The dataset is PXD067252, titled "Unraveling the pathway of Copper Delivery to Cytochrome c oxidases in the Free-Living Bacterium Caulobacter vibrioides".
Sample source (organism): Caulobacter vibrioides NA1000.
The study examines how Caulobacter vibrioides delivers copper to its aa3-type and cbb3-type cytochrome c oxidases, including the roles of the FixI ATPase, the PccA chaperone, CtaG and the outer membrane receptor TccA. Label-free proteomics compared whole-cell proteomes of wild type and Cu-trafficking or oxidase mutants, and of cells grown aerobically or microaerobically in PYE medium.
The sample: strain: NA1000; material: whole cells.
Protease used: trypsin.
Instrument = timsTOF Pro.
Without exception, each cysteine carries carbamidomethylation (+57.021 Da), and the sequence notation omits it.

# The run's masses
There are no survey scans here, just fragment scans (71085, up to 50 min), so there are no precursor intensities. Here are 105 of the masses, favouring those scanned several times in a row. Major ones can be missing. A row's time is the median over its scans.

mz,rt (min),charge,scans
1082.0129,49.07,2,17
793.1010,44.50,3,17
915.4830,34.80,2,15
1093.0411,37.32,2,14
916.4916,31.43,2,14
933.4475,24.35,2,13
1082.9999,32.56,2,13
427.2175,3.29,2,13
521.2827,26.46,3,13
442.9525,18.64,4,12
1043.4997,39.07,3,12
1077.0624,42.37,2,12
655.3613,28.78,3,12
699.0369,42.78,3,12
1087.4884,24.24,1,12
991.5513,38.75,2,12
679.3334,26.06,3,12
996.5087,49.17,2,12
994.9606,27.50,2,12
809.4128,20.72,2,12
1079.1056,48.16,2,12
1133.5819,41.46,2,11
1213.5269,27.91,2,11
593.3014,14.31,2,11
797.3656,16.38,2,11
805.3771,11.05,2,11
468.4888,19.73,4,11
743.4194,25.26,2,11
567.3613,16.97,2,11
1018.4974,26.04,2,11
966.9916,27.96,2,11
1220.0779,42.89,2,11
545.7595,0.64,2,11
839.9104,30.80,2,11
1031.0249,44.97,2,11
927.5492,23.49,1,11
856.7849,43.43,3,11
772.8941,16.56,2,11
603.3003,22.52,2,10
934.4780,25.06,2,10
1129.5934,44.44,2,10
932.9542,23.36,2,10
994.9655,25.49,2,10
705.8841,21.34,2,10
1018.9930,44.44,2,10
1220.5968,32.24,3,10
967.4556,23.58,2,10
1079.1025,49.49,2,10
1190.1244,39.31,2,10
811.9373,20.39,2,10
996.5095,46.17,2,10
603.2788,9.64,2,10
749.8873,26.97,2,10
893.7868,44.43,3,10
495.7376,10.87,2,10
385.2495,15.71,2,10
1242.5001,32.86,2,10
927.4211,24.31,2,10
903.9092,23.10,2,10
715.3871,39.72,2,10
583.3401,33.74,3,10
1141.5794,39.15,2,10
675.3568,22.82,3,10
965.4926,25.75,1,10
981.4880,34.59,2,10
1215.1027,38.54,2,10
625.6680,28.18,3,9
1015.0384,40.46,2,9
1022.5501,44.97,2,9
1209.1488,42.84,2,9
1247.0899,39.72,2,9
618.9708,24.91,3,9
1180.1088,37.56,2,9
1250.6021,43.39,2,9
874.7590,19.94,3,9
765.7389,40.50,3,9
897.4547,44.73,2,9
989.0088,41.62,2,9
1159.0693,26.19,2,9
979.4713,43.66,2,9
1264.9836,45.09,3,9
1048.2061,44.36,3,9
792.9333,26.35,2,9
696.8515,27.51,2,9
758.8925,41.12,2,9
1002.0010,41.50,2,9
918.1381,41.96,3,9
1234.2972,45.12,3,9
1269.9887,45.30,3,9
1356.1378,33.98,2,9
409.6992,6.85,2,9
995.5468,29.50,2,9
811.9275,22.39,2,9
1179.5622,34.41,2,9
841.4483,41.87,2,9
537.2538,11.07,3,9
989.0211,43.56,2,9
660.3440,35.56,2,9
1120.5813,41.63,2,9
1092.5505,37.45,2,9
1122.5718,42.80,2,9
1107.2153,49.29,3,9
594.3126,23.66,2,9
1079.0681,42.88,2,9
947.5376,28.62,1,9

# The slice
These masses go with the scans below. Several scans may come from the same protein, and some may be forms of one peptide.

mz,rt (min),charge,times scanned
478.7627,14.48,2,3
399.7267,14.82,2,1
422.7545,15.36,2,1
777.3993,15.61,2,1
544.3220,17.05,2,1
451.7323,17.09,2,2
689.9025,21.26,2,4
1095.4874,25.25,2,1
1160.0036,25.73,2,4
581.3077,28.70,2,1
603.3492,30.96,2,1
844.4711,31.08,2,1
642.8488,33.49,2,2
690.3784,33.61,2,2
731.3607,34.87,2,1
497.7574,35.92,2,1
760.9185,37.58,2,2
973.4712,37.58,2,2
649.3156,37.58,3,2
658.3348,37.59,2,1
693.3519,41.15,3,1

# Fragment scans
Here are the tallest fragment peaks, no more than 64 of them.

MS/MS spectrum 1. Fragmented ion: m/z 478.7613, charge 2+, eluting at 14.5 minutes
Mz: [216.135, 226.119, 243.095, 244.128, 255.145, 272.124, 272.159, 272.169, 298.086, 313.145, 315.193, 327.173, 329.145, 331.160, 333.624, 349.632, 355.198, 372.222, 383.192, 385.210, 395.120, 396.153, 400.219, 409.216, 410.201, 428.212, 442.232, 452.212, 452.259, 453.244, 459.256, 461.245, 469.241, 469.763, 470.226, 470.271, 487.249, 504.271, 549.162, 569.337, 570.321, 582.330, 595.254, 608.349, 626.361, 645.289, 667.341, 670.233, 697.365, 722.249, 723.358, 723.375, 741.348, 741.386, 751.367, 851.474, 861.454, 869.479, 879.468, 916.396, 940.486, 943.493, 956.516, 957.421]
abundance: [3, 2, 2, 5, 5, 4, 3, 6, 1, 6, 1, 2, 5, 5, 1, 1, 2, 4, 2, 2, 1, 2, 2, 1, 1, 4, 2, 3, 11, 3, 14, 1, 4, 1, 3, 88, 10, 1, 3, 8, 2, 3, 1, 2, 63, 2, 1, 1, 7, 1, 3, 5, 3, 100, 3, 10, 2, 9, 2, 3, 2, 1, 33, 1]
Peptide candidates: {"SKDGVPTPR": 0.99}
From: ATP-dependent Clp protease ATP-binding subunit ClpX (clpX, B8GX14)
Peak identities: 216.135 is b2, 244.128 is b5++, 255.145 is y2-NH3, 272.124 is internal DGV, 272.169 is y2, 313.145 is b3-H2O, 331.160 is b3, 355.198 is internal GVPT, 383.192 is b8-NH3++, 400.219 is internal KDGV, 452.259 is y4-H2O, 453.244 is y4-NH3, 459.256 is a5, 469.241 is b5-H2O, 470.226 is b5-NH3, 470.271 is y4, 487.249 is b5, 569.337 is y5, 608.349 is y6-H2O, 626.361 is y6, 667.341 is b7-H2O, 723.375 is y7-H2O, 741.386 is y7, 851.474 is y8-H2O, 869.479 is y8, 956.516 is precursor

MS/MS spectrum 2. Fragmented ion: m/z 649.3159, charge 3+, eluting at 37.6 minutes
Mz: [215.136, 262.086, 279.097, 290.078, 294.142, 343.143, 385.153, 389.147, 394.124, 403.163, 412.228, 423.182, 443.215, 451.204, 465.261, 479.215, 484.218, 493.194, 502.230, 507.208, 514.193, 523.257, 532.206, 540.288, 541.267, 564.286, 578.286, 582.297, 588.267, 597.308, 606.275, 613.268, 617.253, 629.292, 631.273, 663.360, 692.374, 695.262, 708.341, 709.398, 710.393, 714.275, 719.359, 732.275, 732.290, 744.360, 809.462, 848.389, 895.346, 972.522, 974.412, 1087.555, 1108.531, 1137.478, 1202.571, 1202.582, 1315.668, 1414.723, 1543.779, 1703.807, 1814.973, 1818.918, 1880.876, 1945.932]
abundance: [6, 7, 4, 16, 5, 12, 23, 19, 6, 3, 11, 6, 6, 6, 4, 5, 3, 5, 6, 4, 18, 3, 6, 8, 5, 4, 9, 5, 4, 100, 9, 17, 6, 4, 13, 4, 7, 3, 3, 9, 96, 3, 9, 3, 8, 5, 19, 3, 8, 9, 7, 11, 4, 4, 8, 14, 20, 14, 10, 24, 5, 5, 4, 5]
Peptide candidates: {"EICEVLDDYVIGQGHAK": 0.99}
From: ATP-dependent Clp protease ATP-binding subunit ClpX (clpX, B8GX14)
Peak identities: 215.136 is a2, 262.086 is internal CE-CO, 279.097 is internal DY, 290.078 is internal CE, 385.153 is b3-H2O, 389.147 is internal CEV, 394.124 is internal DDY, 403.163 is b3, 412.228 is y4, 443.215 is internal VLDD, 493.194 is internal DDYV, 502.230 is internal ICEV, 507.208 is internal LDDY, 514.193 is b4-H2O, 523.257 is y5-NH3, 532.206 is b4, 540.288 is y5, 597.308 is y6, 613.268 is b5-H2O, 631.273 is b5, 710.393 is y7, 744.360 is b6, 809.462 is y8, 972.522 is y9, 974.412 is b8, 1087.555 is y10, 1137.478 is b9, 1202.582 is y11, 1315.668 is y12, 1414.723 is y13, 1543.779 is y14, 1703.807 is y15, 1945.932 is precursor

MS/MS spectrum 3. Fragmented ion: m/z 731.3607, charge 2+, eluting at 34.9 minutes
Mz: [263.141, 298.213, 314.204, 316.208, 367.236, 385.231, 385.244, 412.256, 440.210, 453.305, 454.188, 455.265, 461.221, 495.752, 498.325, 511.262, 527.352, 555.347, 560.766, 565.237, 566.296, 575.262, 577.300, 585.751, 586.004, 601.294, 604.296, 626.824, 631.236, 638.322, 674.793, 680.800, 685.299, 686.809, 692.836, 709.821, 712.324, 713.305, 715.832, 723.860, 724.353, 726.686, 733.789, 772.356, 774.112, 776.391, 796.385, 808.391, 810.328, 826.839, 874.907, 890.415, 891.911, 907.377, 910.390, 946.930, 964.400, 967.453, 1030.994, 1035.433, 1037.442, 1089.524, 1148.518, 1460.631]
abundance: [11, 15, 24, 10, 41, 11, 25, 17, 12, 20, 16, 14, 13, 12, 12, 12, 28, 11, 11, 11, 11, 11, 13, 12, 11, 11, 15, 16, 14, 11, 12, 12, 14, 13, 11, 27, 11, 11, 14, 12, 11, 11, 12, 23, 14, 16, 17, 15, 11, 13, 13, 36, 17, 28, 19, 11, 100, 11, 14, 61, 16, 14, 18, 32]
Peptide candidates: {"LSIIAGPCQMESR": 0.90}
From: 2-dehydro-3-deoxyphosphooctonate aldolase (kdsA, B8H5A9)
Peak identities: 298.213 is internal IIA, 314.204 is b3, 385.244 is internal SIIA, 454.188 is y7++, 498.325 is b5, 527.352 is a6, 555.347 is b6, 810.328 is y6, 907.377 is y7, 964.400 is y8, 1035.433 is y9, 1148.518 is y10

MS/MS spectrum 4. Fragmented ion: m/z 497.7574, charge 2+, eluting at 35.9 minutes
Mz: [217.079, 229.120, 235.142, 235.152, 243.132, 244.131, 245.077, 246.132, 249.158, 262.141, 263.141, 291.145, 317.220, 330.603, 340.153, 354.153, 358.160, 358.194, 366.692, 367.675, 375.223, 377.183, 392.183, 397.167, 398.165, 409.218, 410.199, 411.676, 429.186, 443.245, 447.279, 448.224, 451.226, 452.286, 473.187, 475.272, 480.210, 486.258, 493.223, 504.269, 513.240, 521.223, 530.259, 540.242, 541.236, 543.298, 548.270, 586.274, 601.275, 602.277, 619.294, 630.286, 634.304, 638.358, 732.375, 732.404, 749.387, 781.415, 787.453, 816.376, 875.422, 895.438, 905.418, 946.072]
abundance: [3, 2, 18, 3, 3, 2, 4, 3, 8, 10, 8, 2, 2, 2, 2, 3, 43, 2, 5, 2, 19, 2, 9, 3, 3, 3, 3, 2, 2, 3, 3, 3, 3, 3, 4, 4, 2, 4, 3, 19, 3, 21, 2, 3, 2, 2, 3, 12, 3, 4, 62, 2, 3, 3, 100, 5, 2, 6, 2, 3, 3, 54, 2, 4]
Peptide candidates: {"VYIDEIDK": 0.99}
From: ATP-dependent Clp protease ATP-binding subunit ClpX (clpX, B8GX14)
Peak identities: 229.120 is internal ID, 235.142 is a2, 243.132 is internal EI, 244.131 is y2-H2O, 245.077 is internal DE, 262.141 is y2, 263.141 is b2, 340.153 is internal IDE-H2O, 358.160 is internal IDE, 358.194 is y3-NH3, 366.692 is y6++, 375.223 is y3, 392.183 is internal YID, 448.224 is y7++, 473.187 is internal DEID, 486.258 is y4-H2O, 504.269 is y4, 521.223 is internal YIDE, 601.275 is y5-H2O, 602.277 is b5-H2O, 619.294 is y5, 732.375 is y6, 895.438 is y7

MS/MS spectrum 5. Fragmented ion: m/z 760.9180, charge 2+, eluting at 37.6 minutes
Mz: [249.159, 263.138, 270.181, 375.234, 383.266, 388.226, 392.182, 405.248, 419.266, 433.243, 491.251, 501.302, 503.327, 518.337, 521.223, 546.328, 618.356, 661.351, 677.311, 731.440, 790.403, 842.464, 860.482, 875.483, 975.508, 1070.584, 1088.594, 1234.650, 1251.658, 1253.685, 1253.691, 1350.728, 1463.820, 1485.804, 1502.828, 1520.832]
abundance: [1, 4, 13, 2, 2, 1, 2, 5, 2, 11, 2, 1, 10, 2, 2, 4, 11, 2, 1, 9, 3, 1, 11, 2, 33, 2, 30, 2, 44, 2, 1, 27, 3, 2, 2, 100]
Peptide candidates: {"GIVYIDEIDKISR": 0.99}
From: ATP-dependent Clp protease ATP-binding subunit ClpX (clpX, B8GX14)
Peak identities: 263.138 is internal VY, 270.181 is b3, 375.234 is y3, 392.182 is internal YID, 405.248 is a4, 433.243 is b4, 491.251 is internal VYID, 503.327 is y4, 518.337 is a5, 521.223 is internal YIDE, 546.328 is b5, 618.356 is y5, 661.351 is b6, 731.440 is y6, 790.403 is b7, 842.464 is y7-H2O, 860.482 is y7, 975.508 is y8, 1070.584 is y9-H2O, 1088.594 is y9, 1251.658 is y10, 1350.728 is y11, 1463.820 is y12, 1520.832 is precursor

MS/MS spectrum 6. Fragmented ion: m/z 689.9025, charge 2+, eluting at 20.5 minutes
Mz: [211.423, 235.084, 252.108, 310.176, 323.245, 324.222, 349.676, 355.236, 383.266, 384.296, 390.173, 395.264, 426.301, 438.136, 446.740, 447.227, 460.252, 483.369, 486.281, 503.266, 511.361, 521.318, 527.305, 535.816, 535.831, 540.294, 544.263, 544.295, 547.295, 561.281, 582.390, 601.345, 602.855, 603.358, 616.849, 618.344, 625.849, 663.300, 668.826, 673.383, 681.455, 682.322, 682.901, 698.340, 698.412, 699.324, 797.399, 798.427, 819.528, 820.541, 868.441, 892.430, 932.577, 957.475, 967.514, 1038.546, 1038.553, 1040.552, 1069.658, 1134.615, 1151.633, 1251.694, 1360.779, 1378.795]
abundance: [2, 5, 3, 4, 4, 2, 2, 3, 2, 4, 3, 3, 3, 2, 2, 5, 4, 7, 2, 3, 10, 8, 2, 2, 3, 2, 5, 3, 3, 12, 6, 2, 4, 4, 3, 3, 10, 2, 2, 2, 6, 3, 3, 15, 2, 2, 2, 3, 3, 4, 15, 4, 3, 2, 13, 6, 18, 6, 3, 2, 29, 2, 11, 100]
Peptide candidates: {"KVLAVAVHNHYK": 0.99}
From: ATP-dependent Clp protease ATP-binding subunit ClpX (clpX, B8GX14)
Peak identities: 310.176 is y2, 323.245 is b3-H2O, 324.222 is b3-NH3, 355.236 is internal LAVA, 383.266 is internal VLAV, 395.264 is b4-NH3, 447.227 is y3, 511.361 is b5, 561.281 is y4, 582.390 is b6, 616.849 is b11++, 625.849 is y11++, 681.455 is b7, 698.340 is y5, 797.399 is y6, 868.441 is y7, 932.577 is b9, 967.514 is y8, 1038.546 is y9, 1134.615 is y10-NH3, 1151.633 is y10, 1378.795 is precursor

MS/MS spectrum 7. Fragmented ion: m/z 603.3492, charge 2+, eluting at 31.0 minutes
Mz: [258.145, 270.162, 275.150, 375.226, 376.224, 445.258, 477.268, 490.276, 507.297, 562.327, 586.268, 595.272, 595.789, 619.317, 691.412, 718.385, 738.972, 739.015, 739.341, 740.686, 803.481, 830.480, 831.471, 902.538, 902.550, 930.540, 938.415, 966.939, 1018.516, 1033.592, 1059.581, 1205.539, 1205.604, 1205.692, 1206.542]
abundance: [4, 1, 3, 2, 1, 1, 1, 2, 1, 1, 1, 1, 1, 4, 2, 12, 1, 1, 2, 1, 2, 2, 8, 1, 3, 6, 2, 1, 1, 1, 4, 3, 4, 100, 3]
Peptide candidates: {"RYGIEVIVEK": 0.99}
From: Cyclic-di-GMP phosphodiesterase, flagellum assembly factor TipF (tipF, A0A0H3C7P6)
Peak identities: 258.145 is y2-H2O, 375.226 is y3, 490.276 is b4, 619.317 is b5, 718.385 is b6, 803.481 is a7, 831.471 is b7, 902.538 is a8, 930.540 is b8, 1059.581 is b9, 1205.692 is precursor

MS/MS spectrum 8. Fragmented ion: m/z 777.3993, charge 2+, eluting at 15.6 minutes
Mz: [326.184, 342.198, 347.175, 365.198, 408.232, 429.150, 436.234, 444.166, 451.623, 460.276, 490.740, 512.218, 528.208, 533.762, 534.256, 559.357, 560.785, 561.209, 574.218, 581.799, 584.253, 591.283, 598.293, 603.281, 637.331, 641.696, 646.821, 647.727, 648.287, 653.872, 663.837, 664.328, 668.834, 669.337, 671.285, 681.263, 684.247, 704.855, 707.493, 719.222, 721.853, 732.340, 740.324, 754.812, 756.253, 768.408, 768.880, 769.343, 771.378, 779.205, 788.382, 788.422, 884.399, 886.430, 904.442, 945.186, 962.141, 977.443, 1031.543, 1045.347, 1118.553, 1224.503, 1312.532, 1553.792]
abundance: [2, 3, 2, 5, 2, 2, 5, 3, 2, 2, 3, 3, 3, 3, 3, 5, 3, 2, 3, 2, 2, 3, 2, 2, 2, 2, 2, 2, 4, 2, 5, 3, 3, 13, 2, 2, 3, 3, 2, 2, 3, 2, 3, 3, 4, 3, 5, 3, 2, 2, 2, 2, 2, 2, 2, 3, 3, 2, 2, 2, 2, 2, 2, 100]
Peptide candidates: {"LNHASKN[Deamidated]NDVELAK": 0.80, "LNHASKNN[Deamidated]DVELAK": 0.05}
The site of the modification is ambiguous.
From: ATP-dependent Clp protease ATP-binding subunit ClpX (clpX, B8GX14)
Peak identities (first sequence): 365.198 is b3, 436.234 is b4, 460.276 is y4, 559.357 is y5, 603.281 is b11-H2O++, 663.837 is y12++, 668.834 is b12++, 768.408 is precursor-H2O++, 768.880 is precursor-NH3++, 771.378 is y7-NH3, 788.422 is y7, 886.430 is y8-NH3, 977.443 is b9-H2O, 1031.543 is y9

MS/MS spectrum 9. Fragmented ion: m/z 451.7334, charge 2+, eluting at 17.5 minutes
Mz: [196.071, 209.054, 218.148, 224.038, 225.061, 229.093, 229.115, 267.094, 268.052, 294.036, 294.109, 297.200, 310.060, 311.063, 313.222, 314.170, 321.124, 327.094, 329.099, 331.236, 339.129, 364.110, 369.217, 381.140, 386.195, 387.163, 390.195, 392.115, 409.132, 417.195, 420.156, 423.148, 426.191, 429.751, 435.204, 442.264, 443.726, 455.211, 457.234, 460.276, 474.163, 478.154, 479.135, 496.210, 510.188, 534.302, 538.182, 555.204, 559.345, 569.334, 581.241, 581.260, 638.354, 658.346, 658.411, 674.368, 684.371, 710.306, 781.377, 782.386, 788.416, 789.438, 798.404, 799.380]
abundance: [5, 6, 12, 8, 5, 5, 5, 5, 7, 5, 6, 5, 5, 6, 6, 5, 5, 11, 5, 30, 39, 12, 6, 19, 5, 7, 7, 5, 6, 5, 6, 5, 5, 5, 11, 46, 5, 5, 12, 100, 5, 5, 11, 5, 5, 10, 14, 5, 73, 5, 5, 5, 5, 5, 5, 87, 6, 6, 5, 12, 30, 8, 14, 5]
Peptide candidates: {"NNDVELAK": 0.99}
From: ATP-dependent Clp protease ATP-binding subunit ClpX (clpX, B8GX14)
Peak identities: 218.148 is y2, 229.093 is b2, 313.222 is y3-H2O, 314.170 is internal ELA, 327.094 is b3-NH3, 331.236 is y3, 386.195 is y7-NH3++, 442.264 is y4-H2O, 460.276 is y4, 555.204 is b5-NH3, 559.345 is y5, 674.368 is y6, 788.416 is y7

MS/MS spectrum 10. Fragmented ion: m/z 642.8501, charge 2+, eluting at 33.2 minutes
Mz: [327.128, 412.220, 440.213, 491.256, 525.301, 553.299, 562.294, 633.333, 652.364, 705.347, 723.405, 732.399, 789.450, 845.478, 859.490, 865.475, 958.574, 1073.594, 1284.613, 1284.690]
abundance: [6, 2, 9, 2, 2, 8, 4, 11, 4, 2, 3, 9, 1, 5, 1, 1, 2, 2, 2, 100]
Peptide candidates: {"QT[Dehydrated]DLLVAAASTGR": 0.85}
From: 2-dehydro-3-deoxyphosphooctonate aldolase (kdsA, B8H5A9)
Peak identities: 327.128 is b3, 412.220 is a4, 440.213 is b4, 491.256 is y5, 525.301 is a5, 553.299 is b5, 562.294 is y6, 633.333 is y7, 652.364 is b6, 723.405 is b7, 732.399 is y8, 845.478 is y9, 865.475 is b9, 958.574 is y10, 1073.594 is y11, 1284.690 is precursor

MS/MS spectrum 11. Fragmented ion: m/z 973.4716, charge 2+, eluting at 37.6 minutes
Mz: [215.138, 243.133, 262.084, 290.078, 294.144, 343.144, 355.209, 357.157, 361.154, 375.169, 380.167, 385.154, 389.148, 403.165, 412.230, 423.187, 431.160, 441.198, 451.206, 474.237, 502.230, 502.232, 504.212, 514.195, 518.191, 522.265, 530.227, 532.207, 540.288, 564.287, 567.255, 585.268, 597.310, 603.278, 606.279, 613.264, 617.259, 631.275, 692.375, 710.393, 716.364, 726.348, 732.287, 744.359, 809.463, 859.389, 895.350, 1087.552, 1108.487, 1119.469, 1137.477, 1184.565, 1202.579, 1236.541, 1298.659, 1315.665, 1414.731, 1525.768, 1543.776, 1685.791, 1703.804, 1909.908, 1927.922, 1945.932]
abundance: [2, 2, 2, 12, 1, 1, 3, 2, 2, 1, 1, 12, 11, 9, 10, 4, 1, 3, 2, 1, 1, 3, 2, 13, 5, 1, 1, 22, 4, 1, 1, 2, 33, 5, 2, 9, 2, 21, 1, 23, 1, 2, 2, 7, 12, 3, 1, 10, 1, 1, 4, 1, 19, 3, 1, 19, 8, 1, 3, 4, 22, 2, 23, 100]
The same neutral mass as scan 2, at another charge and at about the same time. Recurring here: scan 2's y7, y8, y10, y11, y12, y13, y14 and y15.
Peptide candidates: {"EICEVLDDYVIGQGHAK": 0.99}
From: ATP-dependent Clp protease ATP-binding subunit ClpX (clpX, B8GX14)
Peak identities: 215.138 is a2, 243.133 is b2, 262.084 is internal CE-CO, 290.078 is internal CE, 355.209 is y3, 375.169 is a3, 380.167 is internal GQGH, 385.154 is b3-H2O, 389.148 is internal CEV, 403.165 is b3, 412.230 is y4, 502.232 is internal ICEV, 504.212 is a4, 514.195 is b4-H2O, 532.207 is b4, 540.288 is y5, 597.310 is y6, 603.278 is a5, 613.264 is b5-H2O, 631.275 is b5, 710.393 is y7, 716.364 is a6, 726.348 is b6-H2O, 744.359 is b6, 809.463 is y8, 859.389 is b7, 1087.552 is y10, 1119.469 is b9-H2O, 1137.477 is b9, 1184.565 is y11-H2O, 1202.579 is y11, 1236.541 is b10, 1315.665 is y12, 1414.731 is y13, 1525.768 is y14-H2O, 1543.776 is y14, 1685.791 is y15-H2O, 1703.804 is y15, 1945.932 is precursor

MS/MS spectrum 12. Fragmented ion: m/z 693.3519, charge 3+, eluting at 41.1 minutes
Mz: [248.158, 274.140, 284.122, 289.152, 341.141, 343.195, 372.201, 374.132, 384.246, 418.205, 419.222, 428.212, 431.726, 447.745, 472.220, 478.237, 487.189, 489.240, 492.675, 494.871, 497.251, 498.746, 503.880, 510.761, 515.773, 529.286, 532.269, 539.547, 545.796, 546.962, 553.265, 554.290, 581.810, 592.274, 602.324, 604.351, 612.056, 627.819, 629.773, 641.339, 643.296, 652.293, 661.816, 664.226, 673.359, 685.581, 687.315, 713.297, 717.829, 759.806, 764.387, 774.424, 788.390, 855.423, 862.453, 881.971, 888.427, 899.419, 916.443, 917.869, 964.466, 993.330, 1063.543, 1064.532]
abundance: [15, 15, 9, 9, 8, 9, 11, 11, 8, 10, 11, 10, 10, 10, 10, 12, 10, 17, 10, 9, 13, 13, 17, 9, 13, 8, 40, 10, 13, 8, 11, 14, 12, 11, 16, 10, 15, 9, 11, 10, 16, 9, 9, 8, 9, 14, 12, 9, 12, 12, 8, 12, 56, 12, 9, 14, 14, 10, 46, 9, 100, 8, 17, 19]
Peptide candidates: {"APQASHMLQVVQDALAENR": 0.99}
From: Cyclic-di-GMP phosphodiesterase, flagellum assembly factor TipF (tipF, A0A0H3C7P6)
Peak identities: 418.205 is y3, 428.212 is internal QDAL, 472.220 is y4-NH3, 489.240 is y4, 532.269 is b10++, 581.810 is b11++, 592.274 is b6, 602.324 is y5, 673.359 is y6, 788.390 is y7, 899.419 is y8-NH3, 916.443 is y8, 964.466 is b9, 1063.543 is b10

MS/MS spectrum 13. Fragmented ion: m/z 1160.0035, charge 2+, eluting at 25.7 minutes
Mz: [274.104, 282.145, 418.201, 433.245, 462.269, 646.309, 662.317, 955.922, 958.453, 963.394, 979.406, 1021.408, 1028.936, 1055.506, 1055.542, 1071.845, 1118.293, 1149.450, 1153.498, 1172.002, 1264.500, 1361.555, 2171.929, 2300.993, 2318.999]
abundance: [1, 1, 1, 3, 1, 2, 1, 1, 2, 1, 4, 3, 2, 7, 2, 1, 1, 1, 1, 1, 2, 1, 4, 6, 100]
Peptide candidates: {"YVVAGGDDDEENPPSQDINRE": 0.99}
From: DNA gyrase inhibitor YacG (yacG, B8GYW7)
Peak identities: 282.145 is internal PPS, 418.201 is y3, 433.245 is b4, 646.309 is y5, 662.317 is b7, 958.453 is y8, 979.406 is y18++, 1021.408 is b10, 1028.936 is y19++, 1055.506 is y9, 1264.500 is b12, 1361.555 is b13, 2171.929 is b20, 2318.999 is precursor

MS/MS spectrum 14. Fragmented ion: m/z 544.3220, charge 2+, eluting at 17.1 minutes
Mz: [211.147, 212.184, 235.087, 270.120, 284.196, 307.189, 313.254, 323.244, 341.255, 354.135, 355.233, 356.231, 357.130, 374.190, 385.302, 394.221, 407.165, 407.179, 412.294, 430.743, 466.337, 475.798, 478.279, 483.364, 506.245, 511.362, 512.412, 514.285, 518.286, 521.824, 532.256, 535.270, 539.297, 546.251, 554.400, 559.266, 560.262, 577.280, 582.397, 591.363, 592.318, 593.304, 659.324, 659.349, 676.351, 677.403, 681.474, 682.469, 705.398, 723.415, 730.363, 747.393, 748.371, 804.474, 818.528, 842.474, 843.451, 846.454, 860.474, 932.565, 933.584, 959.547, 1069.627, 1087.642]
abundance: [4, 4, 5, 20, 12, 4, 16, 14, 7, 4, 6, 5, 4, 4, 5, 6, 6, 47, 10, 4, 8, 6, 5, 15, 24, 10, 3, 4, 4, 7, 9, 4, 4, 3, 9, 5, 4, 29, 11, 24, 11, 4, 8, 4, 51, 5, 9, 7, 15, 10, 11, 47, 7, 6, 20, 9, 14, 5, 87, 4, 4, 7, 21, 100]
Relative to scan 6, the neutral mass is about 291.16 Da lighter. Recurring here: that scan's b5, b6 and b9. Shifted by that mass: scan 6's y4 to 270.120 (y2 here), y5 to 407.179 (y3 here), y6 to 506.245 (y4 here), y7 to 577.280 (y5 here), y8 to 676.351 (y6 here).
Peptide candidates: {"KVLAVAVHNH": 0.99}
From: ATP-dependent Clp protease ATP-binding subunit ClpX (clpX, B8GX14)
Peak identities: 211.147 is b2-NH3, 270.120 is y2, 284.196 is internal VLA, 313.254 is a3, 323.244 is b3-H2O, 341.255 is b3, 355.233 is internal LAVA, 407.179 is y3, 412.294 is b4, 430.743 is y8++, 483.364 is a5, 506.245 is y4, 511.362 is b5, 554.400 is a6, 560.262 is y5-NH3, 577.280 is y5, 582.397 is b6, 659.324 is y6-NH3, 676.351 is y6, 681.474 is b7, 730.363 is y7-NH3, 747.393 is y7, 818.528 is b8, 843.451 is y8-NH3, 860.474 is y8, 932.565 is b9, 959.547 is y9, 1087.642 is precursor

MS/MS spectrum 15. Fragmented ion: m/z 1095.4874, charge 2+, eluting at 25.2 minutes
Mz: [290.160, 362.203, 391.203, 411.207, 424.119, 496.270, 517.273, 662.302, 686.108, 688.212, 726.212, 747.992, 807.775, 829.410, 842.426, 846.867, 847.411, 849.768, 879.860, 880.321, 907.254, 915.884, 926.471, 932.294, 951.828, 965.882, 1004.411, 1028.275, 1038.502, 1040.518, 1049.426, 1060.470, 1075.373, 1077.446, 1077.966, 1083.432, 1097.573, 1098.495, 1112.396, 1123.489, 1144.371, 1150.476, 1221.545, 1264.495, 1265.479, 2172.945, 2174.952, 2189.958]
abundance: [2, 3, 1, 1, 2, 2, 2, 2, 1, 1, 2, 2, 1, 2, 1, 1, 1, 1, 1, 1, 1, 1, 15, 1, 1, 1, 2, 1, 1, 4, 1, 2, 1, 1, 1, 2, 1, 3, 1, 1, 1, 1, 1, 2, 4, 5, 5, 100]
Against scan 13, the neutral mass is about 129.03 Da lighter. The peaks in common include scan 13's b7 and b12. Shifted by that mass: that scan's y5 to 517.273 (y4 here), y8 to 829.410 (y7 here), y9 to 926.471 (y8 here).
Peptide candidates: {"YVVAGGDDDEENPPSQDINR": 0.90}
From: DNA gyrase inhibitor YacG (yacG, B8GYW7)
Peak identities: 362.203 is b3, 517.273 is y4, 662.302 is b7, 829.410 is y7, 926.471 is y8, 1040.518 is y9, 1150.476 is b11, 1264.495 is b12, 2189.958 is precursor

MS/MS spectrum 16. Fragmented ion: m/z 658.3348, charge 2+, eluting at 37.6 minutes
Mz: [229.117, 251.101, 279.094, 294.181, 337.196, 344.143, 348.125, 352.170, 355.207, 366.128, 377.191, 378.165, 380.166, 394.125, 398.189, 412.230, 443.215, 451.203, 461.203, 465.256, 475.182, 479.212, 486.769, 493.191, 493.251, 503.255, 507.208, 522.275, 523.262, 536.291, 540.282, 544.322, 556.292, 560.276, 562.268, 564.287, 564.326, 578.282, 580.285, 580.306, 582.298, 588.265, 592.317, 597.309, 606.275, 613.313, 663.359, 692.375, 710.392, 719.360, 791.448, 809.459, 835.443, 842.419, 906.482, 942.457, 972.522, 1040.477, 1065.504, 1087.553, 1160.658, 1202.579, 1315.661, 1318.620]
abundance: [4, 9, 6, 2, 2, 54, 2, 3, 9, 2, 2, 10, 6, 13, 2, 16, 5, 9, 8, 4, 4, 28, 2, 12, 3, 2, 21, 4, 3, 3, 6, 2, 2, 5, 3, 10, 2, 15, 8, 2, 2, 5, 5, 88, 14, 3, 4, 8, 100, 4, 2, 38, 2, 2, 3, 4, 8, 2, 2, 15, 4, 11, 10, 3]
Relative to scan 2, this peptide measures about 630.27 Da lighter. Shared peaks include scan 2's y4, y5, y6, y7, y8, y9, y10 and y11. Shifted by that mass: scan 2's b8 to 344.143 (b3 here), b9 to 507.208 (b4 here).
Peptide candidates: {"LDDYVIGQGHAK": 0.99}
From: ATP-dependent Clp protease ATP-binding subunit ClpX (clpX, B8GX14)
Peak identities: 229.117 is b2, 251.101 is internal DY-CO, 279.094 is internal DY, 337.196 is y3-H2O, 344.143 is b3, 355.207 is y3, 378.165 is internal DYV, 380.166 is internal GQGH, 394.125 is internal DDY, 412.230 is y4, 479.212 is a4, 486.769 is y9++, 493.191 is internal DDYV, 507.208 is b4, 523.262 is y5-NH3, 540.282 is y5, 578.282 is a5, 580.285 is y6-NH3, 588.265 is b5-H2O, 597.309 is y6, 606.275 is b5, 710.392 is y7, 719.360 is b6, 809.459 is y8, 972.522 is y9, 1087.553 is y10, 1202.579 is y11, 1315.661 is precursor

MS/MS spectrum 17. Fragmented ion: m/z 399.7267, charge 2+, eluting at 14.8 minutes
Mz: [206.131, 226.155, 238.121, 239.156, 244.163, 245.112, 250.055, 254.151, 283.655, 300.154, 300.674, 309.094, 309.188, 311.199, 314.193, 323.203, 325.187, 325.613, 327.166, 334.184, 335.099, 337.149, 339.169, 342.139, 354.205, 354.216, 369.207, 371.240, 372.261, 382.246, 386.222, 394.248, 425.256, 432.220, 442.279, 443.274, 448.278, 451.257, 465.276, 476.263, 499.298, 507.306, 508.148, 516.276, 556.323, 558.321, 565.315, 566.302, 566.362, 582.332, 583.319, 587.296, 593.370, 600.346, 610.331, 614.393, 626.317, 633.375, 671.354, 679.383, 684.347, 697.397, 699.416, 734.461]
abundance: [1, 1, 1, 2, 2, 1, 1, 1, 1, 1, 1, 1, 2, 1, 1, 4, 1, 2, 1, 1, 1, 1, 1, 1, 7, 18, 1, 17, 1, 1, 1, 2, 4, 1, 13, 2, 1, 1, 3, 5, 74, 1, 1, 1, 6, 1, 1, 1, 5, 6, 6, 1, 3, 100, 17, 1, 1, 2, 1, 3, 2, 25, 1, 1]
Peptide candidates: {"TPTGAPVR": 0.99}
From: 2-dehydro-3-deoxyphosphooctonate aldolase (kdsA, B8H5A9)
Peak identities: 300.154 is b3, 300.674 is y6++, 325.187 is internal GAPV, 327.166 is internal PTGA, 339.169 is b4-H2O, 354.216 is y3-NH3, 371.240 is y3, 442.279 is y4, 499.298 is y5, 582.332 is y6-H2O, 583.319 is y6-NH3, 600.346 is y6, 679.383 is y7-H2O, 697.397 is y7

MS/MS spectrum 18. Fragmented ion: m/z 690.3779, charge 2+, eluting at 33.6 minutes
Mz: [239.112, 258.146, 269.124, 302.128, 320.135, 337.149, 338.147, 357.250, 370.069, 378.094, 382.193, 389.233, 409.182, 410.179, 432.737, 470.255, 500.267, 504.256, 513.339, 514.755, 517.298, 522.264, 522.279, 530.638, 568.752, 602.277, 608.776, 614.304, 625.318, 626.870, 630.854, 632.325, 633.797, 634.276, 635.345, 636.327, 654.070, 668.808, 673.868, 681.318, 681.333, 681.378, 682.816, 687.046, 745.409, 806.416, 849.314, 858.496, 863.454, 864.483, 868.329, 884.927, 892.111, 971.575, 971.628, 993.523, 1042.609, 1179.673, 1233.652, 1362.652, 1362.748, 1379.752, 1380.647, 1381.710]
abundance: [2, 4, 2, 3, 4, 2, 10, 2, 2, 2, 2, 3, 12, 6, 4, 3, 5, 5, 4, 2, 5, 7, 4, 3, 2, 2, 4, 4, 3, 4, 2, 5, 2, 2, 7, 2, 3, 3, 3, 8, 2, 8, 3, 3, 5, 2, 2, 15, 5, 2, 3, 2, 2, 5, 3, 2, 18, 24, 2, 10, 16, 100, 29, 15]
Peptide candidates: {"EAHAILLDQIEK": 0.99}
From: Cyclic-di-GMP phosphodiesterase, flagellum assembly factor TipF (tipF, A0A0H3C7P6)
Peak identities: 258.146 is y2-H2O, 320.135 is b3-H2O, 338.147 is b3, 389.233 is y3, 409.182 is b4, 500.267 is y4-NH3, 504.256 is b5-H2O, 517.298 is y4, 522.264 is b5, 614.304 is y5-H2O, 632.325 is y5, 635.345 is b6, 681.378 is precursor-H2O++, 745.409 is y6, 858.496 is y7, 863.454 is b8, 971.575 is y8, 1042.609 is y9, 1179.673 is y10, 1233.652 is b11, 1379.752 is precursor

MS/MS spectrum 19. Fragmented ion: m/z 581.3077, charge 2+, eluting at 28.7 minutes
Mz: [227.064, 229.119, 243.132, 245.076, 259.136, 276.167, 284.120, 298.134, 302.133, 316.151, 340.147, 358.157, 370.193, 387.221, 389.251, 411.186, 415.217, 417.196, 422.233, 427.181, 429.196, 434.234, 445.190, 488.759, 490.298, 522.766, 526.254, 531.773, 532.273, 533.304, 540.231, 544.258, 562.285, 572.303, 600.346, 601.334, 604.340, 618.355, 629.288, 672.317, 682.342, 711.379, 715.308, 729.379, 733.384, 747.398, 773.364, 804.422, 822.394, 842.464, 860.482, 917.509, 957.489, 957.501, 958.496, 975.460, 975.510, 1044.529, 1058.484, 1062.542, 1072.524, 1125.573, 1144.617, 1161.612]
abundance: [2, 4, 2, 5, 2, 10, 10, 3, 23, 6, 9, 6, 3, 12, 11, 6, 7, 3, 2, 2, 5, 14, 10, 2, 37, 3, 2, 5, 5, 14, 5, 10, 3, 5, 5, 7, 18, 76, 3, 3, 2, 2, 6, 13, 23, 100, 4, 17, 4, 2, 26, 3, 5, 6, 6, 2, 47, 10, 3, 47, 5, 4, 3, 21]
Peptide candidates: {"VSDLEQTLTR": 0.99}
From: Cell division coordinator CpoB (ybgF, A0A0H3CBB8)
Peak identities: 229.119 is internal DL, 243.132 is internal LE, 259.136 is y2-NH3, 276.167 is y2, 284.120 is b3-H2O, 302.133 is b3, 316.151 is internal SDL, 387.221 is a4, 389.251 is y3, 415.217 is b4, 422.233 is y7-NH3++, 445.190 is internal SDLE, 490.298 is y4, 522.766 is y9-H2O++, 526.254 is b5-H2O, 531.773 is y9++, 532.273 is y9++ iso1, 544.258 is b5, 572.303 is precursor-H2O++, 600.346 is y5-H2O, 601.334 is y5-NH3, 618.355 is y5, 672.317 is b6, 729.379 is y6-H2O, 747.398 is y6, 773.364 is b7, 842.464 is y7-H2O, 860.482 is y7, 957.501 is y8-H2O, 975.510 is y8, 1044.529 is y9-H2O, 1062.542 is y9, 1161.612 is precursor
Probable co-eluting peptide: EDLAEAVSTAR/2 at m/z 581.29, with 245.076 is b2, 429.196 is b4, 434.234 is y4, 533.304 is y5, 604.340 is y6, 733.384 is y7, 804.422 is y8, 917.509 is y9

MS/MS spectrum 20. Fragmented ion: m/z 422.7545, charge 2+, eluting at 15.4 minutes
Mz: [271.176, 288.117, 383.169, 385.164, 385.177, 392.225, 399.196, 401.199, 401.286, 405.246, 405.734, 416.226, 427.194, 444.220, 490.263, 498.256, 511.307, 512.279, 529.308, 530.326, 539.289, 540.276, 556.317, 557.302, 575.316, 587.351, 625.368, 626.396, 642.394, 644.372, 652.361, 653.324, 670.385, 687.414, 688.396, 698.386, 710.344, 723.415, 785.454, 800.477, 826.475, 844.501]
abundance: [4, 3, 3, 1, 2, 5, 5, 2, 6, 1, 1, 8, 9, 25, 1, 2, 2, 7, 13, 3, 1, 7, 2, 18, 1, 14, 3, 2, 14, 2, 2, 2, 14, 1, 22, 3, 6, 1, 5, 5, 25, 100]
Peptide candidates: {"RTGEILR": 0.99}
From: ATP-dependent Clp protease ATP-binding subunit ClpX (clpX, B8GX14)
Peak identities: 271.176 is y2-NH3, 288.117 is internal TGE, 401.199 is internal TGEI, 401.286 is y3, 416.226 is a4, 427.194 is b4-NH3, 444.220 is b4, 529.308 is a5, 530.326 is y4, 539.289 is b5-H2O, 540.276 is b5-NH3, 557.302 is b5, 587.351 is y5, 642.394 is a6, 670.385 is b6, 688.396 is y6, 844.501 is precursor

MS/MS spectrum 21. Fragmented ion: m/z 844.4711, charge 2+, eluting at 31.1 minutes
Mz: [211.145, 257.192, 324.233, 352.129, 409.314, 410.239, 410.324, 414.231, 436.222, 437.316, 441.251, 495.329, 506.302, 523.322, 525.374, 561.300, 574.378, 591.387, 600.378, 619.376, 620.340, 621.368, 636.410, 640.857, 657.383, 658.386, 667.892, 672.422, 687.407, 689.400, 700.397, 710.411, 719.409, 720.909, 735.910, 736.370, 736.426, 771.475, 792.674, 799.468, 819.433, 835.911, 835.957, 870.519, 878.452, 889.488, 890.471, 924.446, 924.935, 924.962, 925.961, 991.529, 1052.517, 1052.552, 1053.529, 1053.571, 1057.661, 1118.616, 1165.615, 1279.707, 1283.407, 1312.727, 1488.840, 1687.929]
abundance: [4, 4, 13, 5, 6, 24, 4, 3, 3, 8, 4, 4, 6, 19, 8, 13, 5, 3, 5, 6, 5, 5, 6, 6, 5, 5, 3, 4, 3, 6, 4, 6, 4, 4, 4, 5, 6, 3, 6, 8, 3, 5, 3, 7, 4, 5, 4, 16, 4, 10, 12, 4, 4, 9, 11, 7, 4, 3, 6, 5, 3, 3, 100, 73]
Peptide candidates: {"AQPLLIYAEKKGGAASA": 0.99}
From: ATP-dependent Clp protease ATP-binding subunit ClpX (clpX, B8GX14)
Peak identities: 211.145 is internal PL, 410.239 is b4, 495.329 is a5, 506.302 is b5-NH3, 523.322 is b5, 561.300 is y7, 600.378 is internal PLLIY, 619.376 is b6-NH3, 636.410 is b6, 689.400 is y8, 720.909 is b14++, 735.910 is y15-H2O++, 736.426 is y15-NH3++, 771.475 is a7, 799.468 is b7, 835.957 is precursor-NH3++, 870.519 is b8, 889.488 is y10, 1052.552 is y11, 1165.615 is y12, 1488.840 is y15, 1687.929 is precursor

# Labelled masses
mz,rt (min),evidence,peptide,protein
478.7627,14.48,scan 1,SKDGVPTPR,clpX
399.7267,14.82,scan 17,TPTGAPVR,kdsA
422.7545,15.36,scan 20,RTGEILR,clpX
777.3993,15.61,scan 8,LNHASKN[Deamidated]NDVELAK (site uncertain),clpX
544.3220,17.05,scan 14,KVLAVAVHNH,clpX
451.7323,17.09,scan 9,NNDVELAK,clpX
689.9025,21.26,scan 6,KVLAVAVHNHYK,clpX
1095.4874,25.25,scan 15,YVVAGGDDDEENPPSQDINR,yacG
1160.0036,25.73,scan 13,YVVAGGDDDEENPPSQDINRE,yacG
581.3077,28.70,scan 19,VSDLEQTLTR,ybgF
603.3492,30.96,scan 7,RYGIEVIVEK,tipF
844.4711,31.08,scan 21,AQPLLIYAEKKGGAASA,clpX
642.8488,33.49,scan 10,QT[Dehydrated]DLLVAAASTGR,kdsA
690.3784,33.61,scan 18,EAHAILLDQIEK,tipF
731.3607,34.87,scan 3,LSIIAGPCQMESR,kdsA
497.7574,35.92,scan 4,VYIDEIDK,clpX
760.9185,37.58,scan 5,GIVYIDEIDKISR,clpX
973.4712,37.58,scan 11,EICEVLDDYVIGQGHAK,clpX
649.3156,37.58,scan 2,EICEVLDDYVIGQGHAK,clpX
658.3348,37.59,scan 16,LDDYVIGQGHAK,clpX
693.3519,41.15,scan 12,APQASHMLQVVQDALAENR,tipF

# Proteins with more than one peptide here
- Scans 1, 2, 4, 5, 6, 8, 9, 11, 14, 16, 20 and 21: 11 peptides of ATP-dependent Clp protease ATP-binding subunit ClpX (clpX, B8GX14). These scans cover residues 59-96, 98-111, 178-190, 279-285 and 404-420 of its 420 residues.
- Scans 3, 10 and 17: 3 peptides of 2-dehydro-3-deoxyphosphooctonate aldolase (kdsA, B8H5A9). These scans cover residues 17-24, 31-43 and 133-145 of its 287 residues.
- Scans 7, 12 and 18: 3 peptides of Cyclic-di-GMP phosphodiesterase, flagellum assembly factor TipF (tipF, A0A0H3C7P6). These scans cover residues 100-111, 173-191 and 388-397 of its 452 residues.
- Scans 13 and 15: 2 peptides of DNA gyrase inhibitor YacG (yacG, B8GYW7). These scans cover residues 37-57 of its 57 residues.